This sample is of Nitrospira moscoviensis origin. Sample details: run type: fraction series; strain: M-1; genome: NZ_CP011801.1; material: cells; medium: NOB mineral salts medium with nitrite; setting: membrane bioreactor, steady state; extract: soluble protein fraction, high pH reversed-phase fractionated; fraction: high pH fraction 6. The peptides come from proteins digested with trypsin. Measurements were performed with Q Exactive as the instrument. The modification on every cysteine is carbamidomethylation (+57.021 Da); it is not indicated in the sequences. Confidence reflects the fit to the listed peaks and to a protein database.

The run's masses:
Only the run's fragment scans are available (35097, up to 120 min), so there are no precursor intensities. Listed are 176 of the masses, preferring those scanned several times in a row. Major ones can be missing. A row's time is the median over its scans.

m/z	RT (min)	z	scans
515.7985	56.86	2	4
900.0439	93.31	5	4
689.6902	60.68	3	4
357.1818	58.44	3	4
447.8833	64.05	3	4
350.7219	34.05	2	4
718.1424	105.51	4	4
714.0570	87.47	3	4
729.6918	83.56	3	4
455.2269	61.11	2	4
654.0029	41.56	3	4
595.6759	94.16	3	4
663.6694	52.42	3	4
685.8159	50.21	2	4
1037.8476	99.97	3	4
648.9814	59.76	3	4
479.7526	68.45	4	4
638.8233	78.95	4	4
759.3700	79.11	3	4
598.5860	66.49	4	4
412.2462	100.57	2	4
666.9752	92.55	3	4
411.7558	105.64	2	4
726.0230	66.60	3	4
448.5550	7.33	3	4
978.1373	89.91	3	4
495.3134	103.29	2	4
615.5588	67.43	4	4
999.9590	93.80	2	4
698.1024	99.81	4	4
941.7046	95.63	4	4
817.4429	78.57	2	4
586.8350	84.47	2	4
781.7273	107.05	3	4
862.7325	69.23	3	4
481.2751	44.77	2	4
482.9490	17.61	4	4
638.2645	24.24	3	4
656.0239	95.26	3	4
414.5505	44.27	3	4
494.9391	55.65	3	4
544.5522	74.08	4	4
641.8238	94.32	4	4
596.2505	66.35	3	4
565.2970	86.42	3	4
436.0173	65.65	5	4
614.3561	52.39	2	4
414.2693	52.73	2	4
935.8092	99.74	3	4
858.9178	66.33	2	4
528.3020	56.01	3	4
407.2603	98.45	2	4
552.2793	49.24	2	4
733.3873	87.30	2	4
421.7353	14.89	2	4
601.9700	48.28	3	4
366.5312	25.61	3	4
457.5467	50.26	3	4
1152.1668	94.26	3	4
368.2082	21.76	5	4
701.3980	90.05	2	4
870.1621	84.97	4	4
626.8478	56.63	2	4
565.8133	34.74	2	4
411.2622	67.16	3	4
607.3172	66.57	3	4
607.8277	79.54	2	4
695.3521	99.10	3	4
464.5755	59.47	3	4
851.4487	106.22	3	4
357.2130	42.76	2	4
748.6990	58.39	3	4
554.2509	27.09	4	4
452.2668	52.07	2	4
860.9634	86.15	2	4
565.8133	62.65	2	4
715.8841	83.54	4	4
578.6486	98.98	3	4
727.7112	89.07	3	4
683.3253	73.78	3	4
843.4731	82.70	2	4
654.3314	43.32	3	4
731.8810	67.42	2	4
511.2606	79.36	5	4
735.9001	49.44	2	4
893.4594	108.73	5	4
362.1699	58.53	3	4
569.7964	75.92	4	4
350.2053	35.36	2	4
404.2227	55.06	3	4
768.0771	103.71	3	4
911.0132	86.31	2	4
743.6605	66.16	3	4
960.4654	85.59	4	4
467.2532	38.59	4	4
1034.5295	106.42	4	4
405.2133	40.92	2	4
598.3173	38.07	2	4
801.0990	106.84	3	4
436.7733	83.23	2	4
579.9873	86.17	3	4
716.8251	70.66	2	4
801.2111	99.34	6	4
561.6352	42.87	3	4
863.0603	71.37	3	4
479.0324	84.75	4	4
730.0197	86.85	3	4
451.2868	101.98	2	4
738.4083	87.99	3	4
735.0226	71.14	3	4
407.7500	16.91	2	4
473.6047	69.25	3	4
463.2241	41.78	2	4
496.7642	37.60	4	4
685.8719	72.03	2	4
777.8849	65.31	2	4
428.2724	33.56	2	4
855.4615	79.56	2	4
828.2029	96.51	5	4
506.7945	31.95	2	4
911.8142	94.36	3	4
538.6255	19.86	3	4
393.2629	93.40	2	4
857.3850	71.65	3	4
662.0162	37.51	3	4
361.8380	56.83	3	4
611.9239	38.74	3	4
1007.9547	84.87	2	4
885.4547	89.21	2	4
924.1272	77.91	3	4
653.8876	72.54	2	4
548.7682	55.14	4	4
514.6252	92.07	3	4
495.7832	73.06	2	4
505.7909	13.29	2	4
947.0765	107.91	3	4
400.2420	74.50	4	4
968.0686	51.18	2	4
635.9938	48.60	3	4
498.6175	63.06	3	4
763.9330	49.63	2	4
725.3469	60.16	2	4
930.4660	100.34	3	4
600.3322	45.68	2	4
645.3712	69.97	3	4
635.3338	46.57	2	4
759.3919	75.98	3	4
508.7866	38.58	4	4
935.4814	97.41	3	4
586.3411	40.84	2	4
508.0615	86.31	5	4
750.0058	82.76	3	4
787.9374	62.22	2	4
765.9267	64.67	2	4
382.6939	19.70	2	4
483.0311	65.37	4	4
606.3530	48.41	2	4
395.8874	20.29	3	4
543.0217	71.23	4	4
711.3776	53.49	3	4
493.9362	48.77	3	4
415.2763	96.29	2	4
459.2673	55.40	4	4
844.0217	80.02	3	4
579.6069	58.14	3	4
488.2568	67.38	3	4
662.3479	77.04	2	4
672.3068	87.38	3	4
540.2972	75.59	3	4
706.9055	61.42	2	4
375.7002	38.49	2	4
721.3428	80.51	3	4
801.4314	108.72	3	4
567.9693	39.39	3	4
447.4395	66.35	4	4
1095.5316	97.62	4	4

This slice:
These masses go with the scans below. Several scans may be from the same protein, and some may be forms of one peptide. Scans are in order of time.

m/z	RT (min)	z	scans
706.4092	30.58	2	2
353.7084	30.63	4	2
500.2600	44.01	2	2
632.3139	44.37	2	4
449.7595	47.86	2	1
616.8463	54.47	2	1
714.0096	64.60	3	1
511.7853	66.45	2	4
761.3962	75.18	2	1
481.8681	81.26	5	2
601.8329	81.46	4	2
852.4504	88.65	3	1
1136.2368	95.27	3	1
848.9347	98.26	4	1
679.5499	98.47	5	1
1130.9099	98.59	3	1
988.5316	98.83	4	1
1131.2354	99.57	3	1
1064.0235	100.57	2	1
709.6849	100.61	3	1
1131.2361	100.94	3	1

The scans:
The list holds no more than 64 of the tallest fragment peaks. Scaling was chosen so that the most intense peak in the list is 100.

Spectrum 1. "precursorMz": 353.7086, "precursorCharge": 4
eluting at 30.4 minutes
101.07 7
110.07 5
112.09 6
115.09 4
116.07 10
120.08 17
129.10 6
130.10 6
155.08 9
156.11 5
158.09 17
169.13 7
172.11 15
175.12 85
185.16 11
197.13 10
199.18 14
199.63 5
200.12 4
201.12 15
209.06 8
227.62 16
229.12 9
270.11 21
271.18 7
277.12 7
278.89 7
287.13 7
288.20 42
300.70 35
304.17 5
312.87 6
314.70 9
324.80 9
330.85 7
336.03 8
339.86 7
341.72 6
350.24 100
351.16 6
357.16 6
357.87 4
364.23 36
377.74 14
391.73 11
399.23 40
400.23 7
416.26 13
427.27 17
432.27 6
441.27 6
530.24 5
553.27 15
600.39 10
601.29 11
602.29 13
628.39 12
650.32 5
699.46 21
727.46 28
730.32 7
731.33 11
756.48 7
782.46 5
Candidate: FRKPVVPGDQLR (prob. 0.99)
From: 3-hydroxyacyl-[acyl-carrier-protein] dehydratase FabZ (fabZ, A0A0K2GGH0)
Ion assignments:
ion	m/z
immonium Q	101.07
immonium R-NH3	112.09
immonium F	120.08
y(1)-NH3	158.09
y(1)	175.12
y(3)-NH3^2	200.12
internal-PGD	270.11
y(2)-NH3	271.18
y(2)	288.20
b(2)	304.17
b(5)^2	314.70
b(6)^2	364.23
y(3)-NH3	399.23
y(3)	416.26
b(3)	432.27
b(8)^2	441.27
a(5)	600.39
b(5)	628.39
a(6)	699.46
b(6)	727.46

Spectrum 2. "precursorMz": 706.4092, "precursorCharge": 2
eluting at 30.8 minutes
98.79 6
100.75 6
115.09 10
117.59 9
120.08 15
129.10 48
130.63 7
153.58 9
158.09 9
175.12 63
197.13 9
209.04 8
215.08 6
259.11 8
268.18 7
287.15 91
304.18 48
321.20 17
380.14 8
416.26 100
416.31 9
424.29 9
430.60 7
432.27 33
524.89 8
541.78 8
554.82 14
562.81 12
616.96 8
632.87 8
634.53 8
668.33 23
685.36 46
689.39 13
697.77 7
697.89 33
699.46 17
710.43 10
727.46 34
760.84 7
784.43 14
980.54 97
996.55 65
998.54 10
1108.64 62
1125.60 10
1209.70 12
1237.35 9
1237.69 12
Same neutral mass as scan 1, at another charge and at about the same time. Shared peaks include that scan's b(2), b(3), b(6), y(1) and y(3).
Candidate: FRKPVVPGDQLR (prob. 0.99)
From: 3-hydroxyacyl-[acyl-carrier-protein] dehydratase FabZ (fabZ, A0A0K2GGH0)
Ion assignments:
ion	m/z
immonium F	120.08
y(1)-NH3	158.09
y(1)	175.12
internal-PV	197.13
b(2)-NH3	287.15
b(2)	304.18
y(3)	416.26
internal-KPVV	424.29
b(3)	432.27
y(10)^2	554.82
b(10)^2	562.81
y(11)^2	632.87
y(6)-NH3	668.33
y(6)	685.36
p-NH3^2	697.89
a(6)	699.46
b(6)-NH3	710.43
b(6)	727.46
y(7)	784.43
y(9)	980.54
b(9)	996.55
y(10)	1108.64
a(11)	1209.70
b(11)	1237.69

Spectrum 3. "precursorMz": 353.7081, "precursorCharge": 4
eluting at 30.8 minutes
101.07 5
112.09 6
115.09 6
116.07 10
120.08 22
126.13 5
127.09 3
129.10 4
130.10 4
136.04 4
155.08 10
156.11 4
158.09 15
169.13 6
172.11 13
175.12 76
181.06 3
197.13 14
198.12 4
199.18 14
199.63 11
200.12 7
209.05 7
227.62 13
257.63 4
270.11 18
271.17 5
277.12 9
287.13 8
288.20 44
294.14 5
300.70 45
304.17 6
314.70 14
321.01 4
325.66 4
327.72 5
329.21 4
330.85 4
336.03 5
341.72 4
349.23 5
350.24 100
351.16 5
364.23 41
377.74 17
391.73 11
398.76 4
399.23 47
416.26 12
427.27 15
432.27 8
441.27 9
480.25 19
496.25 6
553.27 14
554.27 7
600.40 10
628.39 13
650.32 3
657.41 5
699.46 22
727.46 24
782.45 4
Same neutral mass as scan 2, at another charge and at about the same time. Shared peaks include that scan's b(2), b(3), b(6), y(1) and y(3).
Candidate: FRKPVVPGDQLR (prob. 0.99)
From: 3-hydroxyacyl-[acyl-carrier-protein] dehydratase FabZ (fabZ, A0A0K2GGH0)
Ion assignments:
ion	m/z
immonium Q	101.07
immonium R-NH3	112.09
immonium F	120.08
internal-PG-CO	127.09
internal-PG	155.08
y(1)-NH3	158.09
internal-PV-CO	169.13
y(1)	175.12
internal-PV	197.13
y(3)-NH3^2	200.12
y(4)-NH3^2	257.63
internal-PGD	270.11
y(2)-NH3	271.17
y(2)	288.20
b(2)	304.17
b(5)^2	314.70
b(6)^2	364.23
y(3)-NH3	399.23
y(3)	416.26
b(3)	432.27
b(8)^2	441.27
a(5)	600.40
b(5)	628.39
a(6)	699.46
b(6)	727.46

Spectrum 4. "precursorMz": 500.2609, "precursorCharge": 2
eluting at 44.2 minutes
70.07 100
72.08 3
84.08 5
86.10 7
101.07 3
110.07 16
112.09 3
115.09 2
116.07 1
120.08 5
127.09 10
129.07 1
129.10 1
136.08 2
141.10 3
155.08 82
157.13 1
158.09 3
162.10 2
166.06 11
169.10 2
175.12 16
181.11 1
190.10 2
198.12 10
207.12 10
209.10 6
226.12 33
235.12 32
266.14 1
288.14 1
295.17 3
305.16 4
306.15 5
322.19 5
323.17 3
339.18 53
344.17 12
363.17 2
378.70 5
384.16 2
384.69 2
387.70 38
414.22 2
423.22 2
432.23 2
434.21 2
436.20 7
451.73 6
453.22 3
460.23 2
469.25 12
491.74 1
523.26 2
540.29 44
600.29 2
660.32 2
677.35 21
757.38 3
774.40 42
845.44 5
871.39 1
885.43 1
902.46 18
Candidate: PGAPHAFFR (prob. 0.99)
From: Dienelactone hydrolase-like enzyme (NITMOv2_1414, A0A0K2GA41)
Ion assignments:
ion	m/z
immonium P	70.07
internal-GA-CO	101.07
immonium H	110.07
immonium R-NH3	112.09
immonium F	120.08
a(2)	127.09
internal-GA	129.07
internal-AP-CO	141.10
b(2)	155.08
y(1)-NH3	158.09
internal-AP	169.10
y(1)	175.12
internal-HA-CO	181.11
a(3)	198.12
internal-PH-CO	207.12
internal-HA	209.10
b(3)	226.12
internal-PH	235.12
b(6)^2	266.14
a(4)	295.17
b(4)-H2O	305.16
internal-APH	306.15
y(2)	322.19
b(4)	323.17
y(5)^2	339.18
internal-GAPH	363.17
y(6)^2	387.70
y(7)^2	423.22
a(5)	432.23
y(8)^2	451.73
internal-PHAF	453.22
b(5)	460.23
y(3)	469.25
y(4)-NH3	523.26
y(4)	540.29
internal-PHAFF	600.29
b(7)-H2O	660.32
y(5)	677.35
y(6)-NH3	757.38
y(6)	774.40
y(7)	845.44
y(8)-NH3	885.43
y(8)	902.46

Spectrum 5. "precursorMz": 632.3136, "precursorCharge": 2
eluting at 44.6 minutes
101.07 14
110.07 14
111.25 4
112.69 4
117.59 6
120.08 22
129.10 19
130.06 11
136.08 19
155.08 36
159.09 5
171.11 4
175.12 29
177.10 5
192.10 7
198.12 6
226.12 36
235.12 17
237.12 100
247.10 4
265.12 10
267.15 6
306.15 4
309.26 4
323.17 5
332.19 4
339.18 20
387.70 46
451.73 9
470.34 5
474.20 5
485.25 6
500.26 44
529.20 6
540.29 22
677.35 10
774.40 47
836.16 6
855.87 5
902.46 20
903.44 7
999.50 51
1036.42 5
Against scan 4, the neutral mass is about 264.11 Da heavier. The peaks in common include that scan's y(1), y(4), y(5), y(5)^2, y(6), y(6)^2, y(8) and y(8)^2.
Candidate: TYPGAPHAFFR (prob. 0.99)
From: Dienelactone hydrolase-like enzyme (NITMOv2_1414, A0A0K2GA41)
Ion assignments:
ion	m/z
immonium H	110.07
immonium F	120.08
immonium Y	136.08
internal-PG	155.08
y(1)	175.12
internal-PGA	226.12
internal-PH	235.12
a(2)	237.12
b(2)-H2O	247.10
b(2)	265.12
internal-APH	306.15
internal-PGAP	323.17
y(5)^2	339.18
y(6)^2	387.70
y(8)^2	451.73
y(9)^2	500.26
y(4)	540.29
y(5)	677.35
y(6)	774.40
y(8)	902.46
y(9)	999.50

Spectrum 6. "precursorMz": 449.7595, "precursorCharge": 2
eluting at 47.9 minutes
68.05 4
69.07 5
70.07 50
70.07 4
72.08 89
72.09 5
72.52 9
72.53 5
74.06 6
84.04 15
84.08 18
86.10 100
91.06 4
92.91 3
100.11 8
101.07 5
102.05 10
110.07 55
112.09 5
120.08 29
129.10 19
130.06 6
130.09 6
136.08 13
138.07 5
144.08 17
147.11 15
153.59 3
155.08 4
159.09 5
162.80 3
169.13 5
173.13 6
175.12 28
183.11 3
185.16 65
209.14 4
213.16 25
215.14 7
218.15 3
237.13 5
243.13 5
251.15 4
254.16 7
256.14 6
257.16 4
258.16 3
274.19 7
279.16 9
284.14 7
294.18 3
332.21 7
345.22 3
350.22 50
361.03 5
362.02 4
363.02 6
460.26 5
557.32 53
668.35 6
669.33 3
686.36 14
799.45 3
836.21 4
Candidate: VLEPWVR (prob. 0.99)
From: Fe-S oxidoreductase (NITMOv2_3017, A0A0K2GEP5)
Ion assignments:
ion	m/z
immonium P	70.07
immonium V	72.08
immonium E-H2O	84.04
immonium L/I	86.10
immonium E	102.05
immonium R-NH3	112.09
immonium W	159.09
y(1)	175.12
a(2)	185.16
b(2)	213.16
internal-LE-CO	215.14
internal-LE	243.13
internal-PW-CO	256.14
y(2)-NH3	257.16
y(2)	274.19
y(4)^2	279.16
internal-PW	284.14
y(3)	460.26
y(4)	557.32
y(5)-H2O	668.35
y(5)-NH3	669.33
y(5)	686.36
y(6)	799.45

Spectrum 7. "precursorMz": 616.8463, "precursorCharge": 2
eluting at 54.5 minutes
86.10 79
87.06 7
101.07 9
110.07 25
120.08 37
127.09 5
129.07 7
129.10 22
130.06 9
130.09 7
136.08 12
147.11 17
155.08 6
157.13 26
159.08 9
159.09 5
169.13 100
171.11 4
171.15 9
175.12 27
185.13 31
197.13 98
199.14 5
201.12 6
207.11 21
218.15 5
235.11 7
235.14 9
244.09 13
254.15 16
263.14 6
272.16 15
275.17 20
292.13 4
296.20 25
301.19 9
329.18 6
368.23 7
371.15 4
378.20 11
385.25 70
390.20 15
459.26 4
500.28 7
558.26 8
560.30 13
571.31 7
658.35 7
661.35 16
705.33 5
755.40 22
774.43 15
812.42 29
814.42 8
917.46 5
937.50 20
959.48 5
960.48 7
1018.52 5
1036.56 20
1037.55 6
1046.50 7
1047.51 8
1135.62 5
Candidate: PVVYLTGIDGAK (prob. 0.99)
From: 3-hydroxyacyl-[acyl-carrier-protein] dehydratase FabZ (fabZ, A0A0K2GGH0)
Ion assignments:
ion	m/z
immonium L/I	86.10
internal-GA-CO	101.07
internal-GA	129.07
y(1)-H2O	129.10
y(1)-NH3	130.09
immonium Y	136.08
y(1)	147.11
internal-TG	159.08
a(2)	169.13
internal-GI	171.11
internal-VV-CO	171.15
b(2)	197.13
internal-VV	199.14
y(2)-NH3	201.12
y(2)	218.15
internal-VY-CO	235.14
internal-DGA	244.09
internal-LTG-H2O	254.15
internal-VY	263.14
internal-LTG	272.16
y(3)	275.17
b(3)	296.20
internal-YLT	378.20
y(4)	390.20
b(4)	459.26
y(6)	560.30
y(7)	661.35
y(8)	774.43
y(9)	937.50
y(10)	1036.56

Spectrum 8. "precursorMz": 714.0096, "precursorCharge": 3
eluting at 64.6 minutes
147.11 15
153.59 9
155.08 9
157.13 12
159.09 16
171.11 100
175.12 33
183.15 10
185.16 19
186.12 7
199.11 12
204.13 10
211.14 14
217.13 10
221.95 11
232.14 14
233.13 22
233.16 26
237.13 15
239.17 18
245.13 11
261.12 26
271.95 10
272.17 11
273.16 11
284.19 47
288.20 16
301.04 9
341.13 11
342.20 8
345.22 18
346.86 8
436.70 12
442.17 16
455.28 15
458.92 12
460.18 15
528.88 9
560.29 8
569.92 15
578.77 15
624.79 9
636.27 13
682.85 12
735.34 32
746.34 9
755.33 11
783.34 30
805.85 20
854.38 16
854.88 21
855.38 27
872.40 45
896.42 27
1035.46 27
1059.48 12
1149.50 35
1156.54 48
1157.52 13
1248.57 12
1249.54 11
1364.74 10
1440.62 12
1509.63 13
Candidate: VALFPTCTVNYHCTEIGR with an M+2 precursor (prob. 0.99)
From: Fe-S oxidoreductase (NITMOv2_3017, A0A0K2GEP5)
Ion assignments:
ion	m/z
b(2)	171.11
y(1)	175.12
internal-PT	199.11
internal-FP-CO	217.13
y(2)	232.14
internal-FP	245.13
b(3)	284.19
y(3)	345.22
y(7)^2	436.70
internal-PTCT	460.18
y(10)^2	624.79
y(6)	735.34
y(12)^2	755.33
y(13)^2	805.85
y(14)^2	854.38
y(14)^2 iso1	854.88
y(7)-NH3	855.38
y(7)	872.40
y(8)	1035.46
y(9)	1149.50
y(10)	1248.57
y(12)	1509.63

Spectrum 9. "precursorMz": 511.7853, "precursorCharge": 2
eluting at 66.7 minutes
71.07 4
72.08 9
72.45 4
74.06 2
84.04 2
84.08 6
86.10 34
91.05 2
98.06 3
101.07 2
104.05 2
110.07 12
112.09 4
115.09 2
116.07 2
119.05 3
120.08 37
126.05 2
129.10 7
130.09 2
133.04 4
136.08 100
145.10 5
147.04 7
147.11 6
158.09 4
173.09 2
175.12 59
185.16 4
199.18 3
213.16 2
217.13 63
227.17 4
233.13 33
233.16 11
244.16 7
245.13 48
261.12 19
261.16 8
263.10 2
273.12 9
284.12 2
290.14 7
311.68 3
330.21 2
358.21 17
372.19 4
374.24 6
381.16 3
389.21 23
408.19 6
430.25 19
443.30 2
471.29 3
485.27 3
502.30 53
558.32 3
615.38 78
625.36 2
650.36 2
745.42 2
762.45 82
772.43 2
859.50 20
Candidate: YPFLLVDR (prob. 0.99)
From: 3-hydroxyacyl-[acyl-carrier-protein] dehydratase FabZ (fabZ, A0A0K2GGH0)
Ion assignments:
ion	m/z
immonium V	72.08
immonium L/I	86.10
immonium R-NH3	112.09
immonium F	120.08
immonium Y	136.08
y(1)-NH3	158.09
y(1)	175.12
internal-LV-CO	185.16
internal-LL-CO	199.18
internal-LV	213.16
internal-PF-CO	217.13
internal-LL	227.17
a(2)	233.13
internal-FL-CO	233.16
internal-PF	245.13
b(2)	261.12
internal-FL	261.16
y(2)-NH3	273.12
y(2)	290.14
internal-PFL	358.21
y(3)-NH3	372.19
internal-FLL	374.24
y(3)	389.21
b(3)	408.19
y(7)^2	430.25
internal-PFLL	471.29
y(4)-NH3	485.27
y(4)	502.30
y(5)	615.38
y(6)-NH3	745.42
y(6)	762.45
y(7)	859.50

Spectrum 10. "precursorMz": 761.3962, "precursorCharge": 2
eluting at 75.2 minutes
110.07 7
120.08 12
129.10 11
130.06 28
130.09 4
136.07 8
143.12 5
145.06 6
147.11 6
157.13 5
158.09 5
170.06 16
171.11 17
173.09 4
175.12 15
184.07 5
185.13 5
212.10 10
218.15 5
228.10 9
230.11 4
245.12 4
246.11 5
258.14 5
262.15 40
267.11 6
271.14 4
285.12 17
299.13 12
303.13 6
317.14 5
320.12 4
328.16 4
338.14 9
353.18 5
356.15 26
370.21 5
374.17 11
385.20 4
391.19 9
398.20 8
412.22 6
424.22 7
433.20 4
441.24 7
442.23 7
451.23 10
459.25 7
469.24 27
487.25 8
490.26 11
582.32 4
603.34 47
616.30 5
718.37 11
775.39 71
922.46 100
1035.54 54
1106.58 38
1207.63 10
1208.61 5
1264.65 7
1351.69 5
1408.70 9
Candidate: IGSGTALFGDIVESR (prob. 0.99)
From: Uncharacterized protein (NITMOv2_4308, A0A0K2GII8)
Ion assignments:
ion	m/z
immonium F	120.08
a(2)	143.12
internal-GS	145.06
internal-AL-CO	157.13
y(1)-NH3	158.09
b(2)	171.11
internal-TA	173.09
y(1)	175.12
internal-AL	185.13
internal-GTA-H2O	212.10
internal-SGT-H2O	228.10
internal-GTA	230.11
y(2)-NH3	245.12
internal-SGT	246.11
b(3)	258.14
y(2)	262.15
internal-GSGT	303.13
internal-SGTA	317.14
internal-FGD	320.12
y(3)-NH3	374.17
internal-GDIV	385.20
y(3)	391.19
b(5)-H2O	398.20
internal-LFGD	433.20
a(6)	459.25
b(6)-H2O	469.24
b(6)	487.25
y(4)	490.26
b(7)-H2O	582.32
y(5)	603.34
y(6)	718.37
y(7)	775.39
y(8)	922.46
y(9)	1035.54
y(10)	1106.58
y(11)	1207.63
y(12)	1264.65
y(13)	1351.69
y(14)	1408.70

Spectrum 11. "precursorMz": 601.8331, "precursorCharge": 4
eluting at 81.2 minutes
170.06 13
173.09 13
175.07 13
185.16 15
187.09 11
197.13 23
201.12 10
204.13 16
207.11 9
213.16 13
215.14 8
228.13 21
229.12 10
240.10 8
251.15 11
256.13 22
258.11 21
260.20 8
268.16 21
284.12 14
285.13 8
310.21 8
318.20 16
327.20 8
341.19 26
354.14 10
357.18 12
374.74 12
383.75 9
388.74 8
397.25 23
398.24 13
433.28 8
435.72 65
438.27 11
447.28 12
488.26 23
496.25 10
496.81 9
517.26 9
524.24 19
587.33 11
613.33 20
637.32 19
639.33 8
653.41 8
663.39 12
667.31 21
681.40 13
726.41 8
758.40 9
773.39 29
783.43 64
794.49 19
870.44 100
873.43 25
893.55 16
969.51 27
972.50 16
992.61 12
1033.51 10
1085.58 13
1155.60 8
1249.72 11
Candidate: EKRPAVIVVQEWWGLTDHIK (prob. 0.99)
From: Dienelactone hydrolase-like enzyme (NITMOv2_1414, A0A0K2GA41)
Ion assignments:
ion	m/z
y(2)	260.20
internal-PAV	268.16
internal-VVQ	327.20
internal-TDH	354.14
internal-VQE	357.18
b(7)-H2O^2	388.74
y(3)	397.25
b(8)-H2O^2	438.27
b(8)^2	447.28
b(9)^2	496.81
y(5)	613.33
a(6)	653.41
b(6)-H2O	663.39
b(6)	681.40
y(6)	726.41
y(7)	783.43
b(7)	794.49
b(8)	893.55
y(8)	969.51
b(9)	992.61
y(9)	1155.60
b(11)	1249.72
Probable second peptide in the scan: SSVEQKVDVLLTAYPGEVFHGK (4+, m/z 601.57): b(2) 175.07, y(2) 204.13, y(3) 341.19, y(4) 488.26, y(5) 587.33, b(7) 758.40, y(7) 773.39, y(8) 870.44, b(8) 873.43, b(9) 972.50, y(9) 1033.51, b(10) 1085.58

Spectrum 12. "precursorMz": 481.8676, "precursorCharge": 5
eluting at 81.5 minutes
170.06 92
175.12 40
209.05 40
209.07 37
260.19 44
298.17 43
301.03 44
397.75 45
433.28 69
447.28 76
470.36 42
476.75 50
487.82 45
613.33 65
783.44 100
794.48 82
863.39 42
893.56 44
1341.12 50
Candidate: EKRPAVIVVQEWWGLTDHIK with an M+1 precursor (prob. 0.85)
From: Dienelactone hydrolase-like enzyme (NITMOv2_1414, A0A0K2GA41)
Ion assignments:
ion	m/z
y(2)	260.19
y(5)-H2O^2	298.17
b(7)^2	397.75
b(8)^2	447.28
y(8)-NH3^2	476.75
b(9)-H2O^2	487.82
y(5)	613.33
y(7)	783.44
b(7)	794.48
b(8)	893.56

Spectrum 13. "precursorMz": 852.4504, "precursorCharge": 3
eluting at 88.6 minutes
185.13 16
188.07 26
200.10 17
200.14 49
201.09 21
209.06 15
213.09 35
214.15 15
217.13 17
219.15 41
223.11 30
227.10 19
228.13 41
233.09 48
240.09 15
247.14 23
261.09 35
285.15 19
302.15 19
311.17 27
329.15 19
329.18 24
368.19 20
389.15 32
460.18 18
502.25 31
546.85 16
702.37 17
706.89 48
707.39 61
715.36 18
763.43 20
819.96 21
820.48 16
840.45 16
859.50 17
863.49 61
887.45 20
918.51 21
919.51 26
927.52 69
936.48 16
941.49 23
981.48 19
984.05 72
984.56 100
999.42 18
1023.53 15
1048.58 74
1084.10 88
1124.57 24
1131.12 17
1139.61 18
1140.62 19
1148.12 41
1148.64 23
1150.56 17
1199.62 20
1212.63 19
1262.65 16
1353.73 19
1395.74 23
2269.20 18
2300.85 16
Candidate: MEQAEIQSLLPHRYPFLLVDR (prob. 0.99)
From: 3-hydroxyacyl-[acyl-carrier-protein] dehydratase FabZ (fabZ, A0A0K2GGH0)
Ion assignments:
ion	m/z
a(2)	233.09
b(2)	261.09
internal-IQS-H2O	311.17
internal-EQA	329.15
internal-IQS	329.18
b(3)	389.15
b(4)	460.18
y(11)^2	706.89
y(11)^2 iso1	707.39
y(12)^2	763.43
y(13)^2	819.96
y(7)	859.50
y(14)^2	863.49
y(15)-H2O^2	918.51
y(15)^2	927.52
y(16)^2	984.05
y(16)^2 iso1	984.56
y(17)^2	1048.58
y(18)^2	1084.10
y(19)-NH3^2	1139.61
y(19)^2	1148.12
y(11)-NH3	1395.74

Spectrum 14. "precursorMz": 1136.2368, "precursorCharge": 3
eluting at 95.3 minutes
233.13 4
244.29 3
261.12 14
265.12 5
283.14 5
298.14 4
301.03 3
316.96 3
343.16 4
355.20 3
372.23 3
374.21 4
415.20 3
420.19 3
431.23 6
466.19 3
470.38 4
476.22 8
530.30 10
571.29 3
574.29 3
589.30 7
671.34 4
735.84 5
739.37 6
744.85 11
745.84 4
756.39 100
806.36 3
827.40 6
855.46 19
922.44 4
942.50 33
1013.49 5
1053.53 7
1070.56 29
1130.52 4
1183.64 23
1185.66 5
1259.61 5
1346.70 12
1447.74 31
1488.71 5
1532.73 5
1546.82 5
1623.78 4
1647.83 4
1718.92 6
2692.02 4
Candidate: LM[Oxidation]NTLKQEDGLNDLSATVTYLQSVPEVNAAR (prob. 0.99)
From: Dienelactone hydrolase-like enzyme (NITMOv2_1414, A0A0K2GA41)
Ion assignments:
ion	m/z
b(2)	261.12
internal-TY	265.12
internal-LND	343.16
y(4)	431.23
b(4)	476.22
y(5)	530.30
b(5)-H2O	571.29
b(5)	589.30
b(13)-H2O^2	735.84
y(7)-NH3	739.37
b(13)^2	744.85
y(7)	756.39
y(8)	855.46
b(17)-NH3^2	922.44
y(9)	942.50
y(10)-NH3	1053.53
y(10)	1070.56
y(11)	1183.64
b(11)	1259.61
y(12)	1346.70
y(13)	1447.74
b(13)	1488.71
y(14)	1546.82
y(16)	1718.92

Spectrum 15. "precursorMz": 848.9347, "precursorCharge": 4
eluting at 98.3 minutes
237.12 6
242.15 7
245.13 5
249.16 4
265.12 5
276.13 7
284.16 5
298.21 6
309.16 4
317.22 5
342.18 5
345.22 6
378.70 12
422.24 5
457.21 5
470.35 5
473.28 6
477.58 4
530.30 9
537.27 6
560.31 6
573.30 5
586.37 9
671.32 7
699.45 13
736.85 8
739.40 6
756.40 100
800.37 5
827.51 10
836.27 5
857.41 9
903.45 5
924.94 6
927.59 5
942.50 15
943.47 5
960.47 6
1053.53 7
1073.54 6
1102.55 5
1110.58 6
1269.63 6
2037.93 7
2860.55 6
Candidate: LMNTLKQEDGLNDLSATVTYLQSVPEVNAAR with an M+2 precursor (prob. 0.60)
From: Dienelactone hydrolase-like enzyme (NITMOv2_1414, A0A0K2GA41), if the peptide is right
Ion assignments:
ion	m/z
internal-TY-CO	237.12
internal-LQ	242.15
internal-TY	265.12
internal-SVP	284.16
y(7)^2	378.70
y(5)	530.30
b(9)^2	537.27
b(13)^2	736.85
y(7)	756.40
y(9)	942.50
y(10)-NH3	1053.53

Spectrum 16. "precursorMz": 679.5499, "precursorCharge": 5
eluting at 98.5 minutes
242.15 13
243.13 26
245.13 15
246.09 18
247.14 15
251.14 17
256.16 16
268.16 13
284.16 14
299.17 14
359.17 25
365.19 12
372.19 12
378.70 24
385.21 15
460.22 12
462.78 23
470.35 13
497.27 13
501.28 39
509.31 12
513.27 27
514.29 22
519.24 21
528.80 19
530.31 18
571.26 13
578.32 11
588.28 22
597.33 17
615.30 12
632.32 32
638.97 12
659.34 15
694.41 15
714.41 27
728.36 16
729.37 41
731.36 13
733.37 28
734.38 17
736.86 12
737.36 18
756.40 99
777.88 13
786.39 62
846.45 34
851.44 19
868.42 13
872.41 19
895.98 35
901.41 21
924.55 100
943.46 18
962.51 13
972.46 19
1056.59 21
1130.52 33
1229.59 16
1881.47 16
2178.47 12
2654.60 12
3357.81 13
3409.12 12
Candidate: LMNTLKQEDGLNDLSATVTYLQSVPEVNAAR with an M+3 precursor (prob. 0.60)
From: Dienelactone hydrolase-like enzyme (NITMOv2_1414, A0A0K2GA41), if the peptide is right
Ion assignments:
ion	m/z
b(2)	245.13
b(3)	359.17
y(7)^2	378.70
b(4)	460.22
y(5)-NH3	513.27
y(5)	530.31
y(6)	659.34
b(13)^2	736.86
b(13)^2 iso1	737.36
y(7)	756.40
y(16)-NH3^2	851.44
b(16)^2	872.41

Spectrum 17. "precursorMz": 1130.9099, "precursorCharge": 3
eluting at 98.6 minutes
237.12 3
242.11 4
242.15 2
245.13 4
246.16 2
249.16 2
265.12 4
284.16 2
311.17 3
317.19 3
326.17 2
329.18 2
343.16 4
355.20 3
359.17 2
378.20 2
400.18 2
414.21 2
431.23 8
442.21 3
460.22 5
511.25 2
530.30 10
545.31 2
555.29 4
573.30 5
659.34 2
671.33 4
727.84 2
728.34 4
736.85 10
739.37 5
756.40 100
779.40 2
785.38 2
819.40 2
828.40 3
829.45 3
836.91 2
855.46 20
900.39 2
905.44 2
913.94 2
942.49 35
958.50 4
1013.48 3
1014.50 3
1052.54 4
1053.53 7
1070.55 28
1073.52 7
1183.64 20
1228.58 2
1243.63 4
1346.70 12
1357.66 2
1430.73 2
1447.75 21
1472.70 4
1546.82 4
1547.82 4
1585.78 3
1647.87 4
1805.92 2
Compared with scan 14, this peptide measures about 15.98 Da lighter. Recurring here: scan 14's y(7), y(8), y(9), y(10), y(11), y(12), y(13) and y(14). Moved by the same mass, divided by the ion's charge: that scan's b(5) to 573.30, b(11) to 1243.63, b(13) to 1472.70, b(13)^2 to 736.85.
Candidate: LMNTLKQEDGLNDLSATVTYLQSVPEVNAAR (prob. 0.99)
From: Dienelactone hydrolase-like enzyme (NITMOv2_1414, A0A0K2GA41)
Ion assignments:
ion	m/z
internal-TY-CO	237.12
internal-LQ	242.15
b(2)	245.13
y(2)	246.16
internal-TY	265.12
internal-SVP	284.16
internal-NTL-H2O	311.17
y(3)	317.19
internal-VPE	326.17
internal-NTL	329.18
internal-LND	343.16
b(3)	359.17
internal-TYL	378.20
internal-DGLN	400.18
y(4)-NH3	414.21
y(4)	431.23
b(4)-H2O	442.21
b(4)	460.22
internal-PEVNA	511.25
y(5)	530.30
a(5)	545.31
b(5)-H2O	555.29
b(5)	573.30
y(6)	659.34
b(13)-H2O^2	727.84
b(13)-NH3^2	728.34
b(13)^2	736.85
y(7)-NH3	739.37
y(7)	756.40
b(15)-NH3^2	828.40
b(7)	829.45
b(15)^2	836.91
y(8)	855.46
b(17)-H2O^2	913.94
y(9)	942.49
b(8)	958.50
b(19)-NH3^2	1014.50
y(10)-H2O	1052.54
y(10)-NH3	1053.53
y(10)	1070.55
b(9)	1073.52
y(11)	1183.64
b(11)	1243.63
y(12)	1346.70
b(12)	1357.66
y(13)-NH3	1430.73
y(13)	1447.75
b(13)	1472.70
y(14)	1546.82
y(14) iso1	1547.82
b(14)	1585.78
y(15)	1647.87
y(17)	1805.92

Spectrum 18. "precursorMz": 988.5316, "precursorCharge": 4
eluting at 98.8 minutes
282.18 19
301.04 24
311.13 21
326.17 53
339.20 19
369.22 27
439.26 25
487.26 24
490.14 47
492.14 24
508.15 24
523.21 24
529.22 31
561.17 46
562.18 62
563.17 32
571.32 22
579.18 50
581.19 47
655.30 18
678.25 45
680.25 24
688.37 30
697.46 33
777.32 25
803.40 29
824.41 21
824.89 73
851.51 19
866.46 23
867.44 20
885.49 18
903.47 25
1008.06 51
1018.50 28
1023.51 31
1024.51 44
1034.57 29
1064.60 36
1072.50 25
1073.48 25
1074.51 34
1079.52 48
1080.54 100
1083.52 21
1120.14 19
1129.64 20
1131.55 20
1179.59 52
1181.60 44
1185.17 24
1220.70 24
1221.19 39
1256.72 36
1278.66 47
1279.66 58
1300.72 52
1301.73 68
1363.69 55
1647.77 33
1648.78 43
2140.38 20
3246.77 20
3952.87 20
Candidate: EAQPDLIVSDCPLAALQIDQASQAIRPTLHPIQIVK with an M+2 precursor (prob. 0.55)
From: Fe-S oxidoreductase (NITMOv2_3017, A0A0K2GEP5), if the peptide is right
Ion assignments:
ion	m/z
b(3)-H2O	311.13
b(5)-H2O	523.21
y(6)	697.46
b(8)	866.46
y(18)^2	1008.06
y(19)^2	1064.60
y(20)-NH3^2	1120.14
y(21)^2	1185.17
y(22)^2	1220.70

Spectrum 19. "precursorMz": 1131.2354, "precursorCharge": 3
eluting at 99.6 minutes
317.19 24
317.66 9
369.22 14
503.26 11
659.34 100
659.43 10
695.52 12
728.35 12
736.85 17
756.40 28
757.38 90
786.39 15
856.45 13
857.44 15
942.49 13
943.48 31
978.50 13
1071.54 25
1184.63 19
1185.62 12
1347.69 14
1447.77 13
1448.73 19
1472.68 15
Compared with scan 17, the neutral mass is about 0.98 Da heavier. Shared peaks include that scan's b(13)^2 and y(3). Shifted by that mass: that scan's y(7) to 757.38, y(8) to 856.45, y(9) to 943.48, y(10) to 1071.54, y(11) to 1184.63.
Candidate: LMNTLKQEDGLNDLSATVTYLQSVPEVN[Deamidated]AAR (prob. 0.90)
From: Dienelactone hydrolase-like enzyme (NITMOv2_1414, A0A0K2GA41)
Ion assignments:
ion	m/z
y(3)	317.19
b(13)^2	736.85
y(7)	757.38
y(8)	856.45
y(9)	943.48
y(10)	1071.54
y(11)	1184.63
y(12)	1347.69
y(13)	1448.73

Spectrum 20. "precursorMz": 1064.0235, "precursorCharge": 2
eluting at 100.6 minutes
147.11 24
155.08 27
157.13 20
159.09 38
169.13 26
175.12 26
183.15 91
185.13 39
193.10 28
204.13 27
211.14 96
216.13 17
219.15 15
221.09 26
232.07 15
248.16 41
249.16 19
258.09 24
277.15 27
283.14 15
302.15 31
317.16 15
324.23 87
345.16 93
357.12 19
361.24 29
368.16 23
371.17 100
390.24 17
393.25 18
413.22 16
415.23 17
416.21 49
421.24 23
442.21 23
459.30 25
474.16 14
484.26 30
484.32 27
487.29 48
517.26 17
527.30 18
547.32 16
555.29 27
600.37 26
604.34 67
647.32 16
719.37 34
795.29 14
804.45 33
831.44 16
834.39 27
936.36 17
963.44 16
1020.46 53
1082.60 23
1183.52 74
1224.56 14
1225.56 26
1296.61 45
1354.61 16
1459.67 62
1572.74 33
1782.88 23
Candidate: LACPILYIYGEDDGWITK (prob. 0.99)
From: Dienelactone hydrolase-like enzyme (NITMOv2_1414, A0A0K2GA41)
Ion assignments:
ion	m/z
y(1)	147.11
a(2)	157.13
immonium W	159.09
b(2)	185.13
y(2)	248.16
a(3)	317.16
internal-PIL	324.23
b(3)	345.16
y(3)	361.24
internal-CPI	371.17
internal-ILY	390.24
b(4)	442.21
internal-DDGW	474.16
internal-CPIL	484.26
internal-PILY	487.29
a(5)	527.30
y(4)	547.32
b(5)	555.29
internal-PILYI	600.37
y(5)	604.34
y(6)	719.37
b(7)	831.44
y(7)	834.39
y(8)	963.44
y(9)	1020.46
y(10)	1183.52
y(11)	1296.61
y(12)	1459.67
y(13)	1572.74
y(15)	1782.88

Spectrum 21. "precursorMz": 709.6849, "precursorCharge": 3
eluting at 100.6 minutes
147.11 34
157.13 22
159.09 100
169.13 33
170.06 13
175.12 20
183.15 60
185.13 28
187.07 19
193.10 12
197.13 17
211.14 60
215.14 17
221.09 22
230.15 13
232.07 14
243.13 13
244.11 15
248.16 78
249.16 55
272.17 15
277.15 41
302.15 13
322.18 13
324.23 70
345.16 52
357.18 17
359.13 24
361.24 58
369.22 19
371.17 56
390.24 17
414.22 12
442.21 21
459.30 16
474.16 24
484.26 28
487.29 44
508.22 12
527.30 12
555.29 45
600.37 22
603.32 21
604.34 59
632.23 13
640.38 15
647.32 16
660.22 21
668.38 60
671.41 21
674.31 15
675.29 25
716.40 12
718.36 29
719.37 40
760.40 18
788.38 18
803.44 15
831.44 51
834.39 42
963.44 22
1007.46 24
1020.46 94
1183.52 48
Same neutral mass as scan 20, at another charge and at about the same time. Recurring here: that scan's y(2), y(3), y(5), y(6), y(7), y(8), y(9) and y(10).
Candidate: LACPILYIYGEDDGWITK (prob. 0.99)
From: Dienelactone hydrolase-like enzyme (NITMOv2_1414, A0A0K2GA41)
Ion assignments:
ion	m/z
y(1)	147.11
a(2)	157.13
immonium W	159.09
internal-PI-CO	183.15
b(2)	185.13
internal-GE	187.07
internal-YG-CO	193.10
internal-IT-H2O	197.13
internal-PI	211.14
internal-IT	215.14
internal-YG	221.09
y(2)-H2O	230.15
internal-AC	232.07
internal-GW	244.11
y(2)	248.16
internal-LY-CO	249.16
internal-LY	277.15
internal-PIL	324.23
b(3)	345.16
internal-DGW	359.13
y(3)	361.24
internal-CPI	371.17
internal-ILY	390.24
a(4)	414.22
b(4)	442.21
internal-DDGW	474.16
internal-CPIL	484.26
internal-PILY	487.29
a(5)	527.30
b(5)	555.29
internal-PILYI	600.37
y(5)	604.34
a(6)	640.38
b(6)	668.38
y(6)	719.37
b(7)	831.44
y(7)	834.39
y(8)	963.44
y(9)	1020.46
y(10)	1183.52

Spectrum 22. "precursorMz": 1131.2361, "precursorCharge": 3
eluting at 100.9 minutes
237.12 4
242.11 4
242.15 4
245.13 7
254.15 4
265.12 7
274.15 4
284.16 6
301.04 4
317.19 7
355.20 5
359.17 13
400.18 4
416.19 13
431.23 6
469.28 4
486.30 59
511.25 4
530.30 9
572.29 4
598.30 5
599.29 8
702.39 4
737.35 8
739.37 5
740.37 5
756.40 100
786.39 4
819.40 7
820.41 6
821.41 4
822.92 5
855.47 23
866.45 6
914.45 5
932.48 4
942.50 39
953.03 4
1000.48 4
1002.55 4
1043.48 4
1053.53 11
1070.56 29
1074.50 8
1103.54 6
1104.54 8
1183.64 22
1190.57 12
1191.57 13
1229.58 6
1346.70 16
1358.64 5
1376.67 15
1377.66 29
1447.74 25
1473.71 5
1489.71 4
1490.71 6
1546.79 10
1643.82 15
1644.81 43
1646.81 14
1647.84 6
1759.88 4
Candidate: LMN[Deamidated]TLKQEDGLNDLSATVTYLQSVPEVNAAR (prob. 0.45); LMNTLKQ[Deamidated]EDGLNDLSATVTYLQSVPEVNAAR (prob. 0.30); LMNTLKQEDGLN[Deamidated]DLSATVTYLQSVPEVNAAR (prob. 0.15)
Too few site-determining ions to place the modification firmly.
From: Dienelactone hydrolase-like enzyme (NITMOv2_1414, A0A0K2GA41)
Ion assignments, taking the likeliest candidate:
ion	m/z
internal-TY-CO	237.12
internal-LQ	242.15
b(2)	245.13
internal-TY	265.12
internal-SVP	284.16
y(3)	317.19
internal-DGLN	400.18
y(4)	431.23
y(5)	530.30
b(6)	702.39
b(13)^2	737.35
y(7)-NH3	739.37
y(7)	756.40
y(8)	855.47
b(17)-H2O^2	914.45
y(9)	942.50
y(10)-NH3	1053.53
y(10)	1070.56
b(9)	1074.50
y(11)	1183.64
y(12)	1346.70
b(12)	1358.64
y(13)	1447.74
b(13)	1473.71
y(14)	1546.79
y(15)	1647.84

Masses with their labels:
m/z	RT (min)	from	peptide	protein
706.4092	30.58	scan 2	FRKPVVPGDQLR	fabZ
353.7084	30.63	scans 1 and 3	FRKPVVPGDQLR	fabZ
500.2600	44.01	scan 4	PGAPHAFFR	Dienelactone hydrolase-like enzyme (A0A0K2GA41)
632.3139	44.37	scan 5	TYPGAPHAFFR	Dienelactone hydrolase-like enzyme (A0A0K2GA41)
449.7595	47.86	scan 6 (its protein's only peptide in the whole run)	VLEPWVR	Fe-S oxidoreductase (A0A0K2GEP5) (rests on one peptide)
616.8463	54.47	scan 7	PVVYLTGIDGAK	fabZ
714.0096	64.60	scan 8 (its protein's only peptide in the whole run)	VALFPTCTVNYHCTEIGR with an M+2 precursor	Fe-S oxidoreductase (A0A0K2GEP5) (rests on one peptide)
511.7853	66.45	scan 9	YPFLLVDR	fabZ
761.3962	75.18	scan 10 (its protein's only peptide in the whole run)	IGSGTALFGDIVESR	Uncharacterized protein (A0A0K2GII8) (rests on one peptide)
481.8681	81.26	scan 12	EKRPAVIVVQEWWGLTDHIK with an M+1 precursor	Dienelactone hydrolase-like enzyme (A0A0K2GA41)
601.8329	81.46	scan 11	EKRPAVIVVQEWWGLTDHIK	Dienelactone hydrolase-like enzyme (A0A0K2GA41)
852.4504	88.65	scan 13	MEQAEIQSLLPHRYPFLLVDR	fabZ
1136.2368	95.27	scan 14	LM[Oxidation]NTLKQEDGLNDLSATVTYLQSVPEVNAAR	Dienelactone hydrolase-like enzyme (A0A0K2GA41)
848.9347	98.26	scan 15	LMNTLKQEDGLNDLSATVTYLQSVPEVNAAR with an M+2 precursor (uncertain)	Dienelactone hydrolase-like enzyme (A0A0K2GA41), if the peptide is right
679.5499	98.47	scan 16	LMNTLKQEDGLNDLSATVTYLQSVPEVNAAR with an M+3 precursor (uncertain)	Dienelactone hydrolase-like enzyme (A0A0K2GA41), if the peptide is right
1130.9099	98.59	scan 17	LMNTLKQEDGLNDLSATVTYLQSVPEVNAAR	Dienelactone hydrolase-like enzyme (A0A0K2GA41)
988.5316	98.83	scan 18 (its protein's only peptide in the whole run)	EAQPDLIVSDCPLAALQIDQASQAIRPTLHPIQIVK with an M+2 precursor (uncertain)	Fe-S oxidoreductase (A0A0K2GEP5), if the peptide is right (rests on one peptide)
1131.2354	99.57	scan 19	LMNTLKQEDGLNDLSATVTYLQSVPEVN[Deamidated]AAR	Dienelactone hydrolase-like enzyme (A0A0K2GA41)
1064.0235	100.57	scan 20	LACPILYIYGEDDGWITK	Dienelactone hydrolase-like enzyme (A0A0K2GA41)
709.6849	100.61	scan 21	LACPILYIYGEDDGWITK	Dienelactone hydrolase-like enzyme (A0A0K2GA41)
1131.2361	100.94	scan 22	LMN[Deamidated]TLKQEDGLNDLSATVTYLQSVPEVNAAR (site uncertain)	Dienelactone hydrolase-like enzyme (A0A0K2GA41)

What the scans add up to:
- Scans 1, 2, 3, 7, 9 and 13: 4 peptides of 3-hydroxyacyl-[acyl-carrier-protein] dehydratase FabZ (fabZ, A0A0K2GGH0). These scans cover residues 1-21 and 81-104 of its 144 residues.
- Scans 4, 5, 11, 12, 14, 17, 19, 20, 21 and 22: 5 peptides of Dienelactone hydrolase-like enzyme (NITMOv2_1414, A0A0K2GA41). These scans cover residues 31-50, 86-116, 159-176 and 197-207 of its 235 residues. Scans 15 and 16 may belong here too.
- Scans 6 and 8: 2 peptides of Fe-S oxidoreductase (NITMOv2_3017, A0A0K2GEP5). These scans cover residues 187-204 and 249-255 of its 422 residues. Scan 18 may belong here too.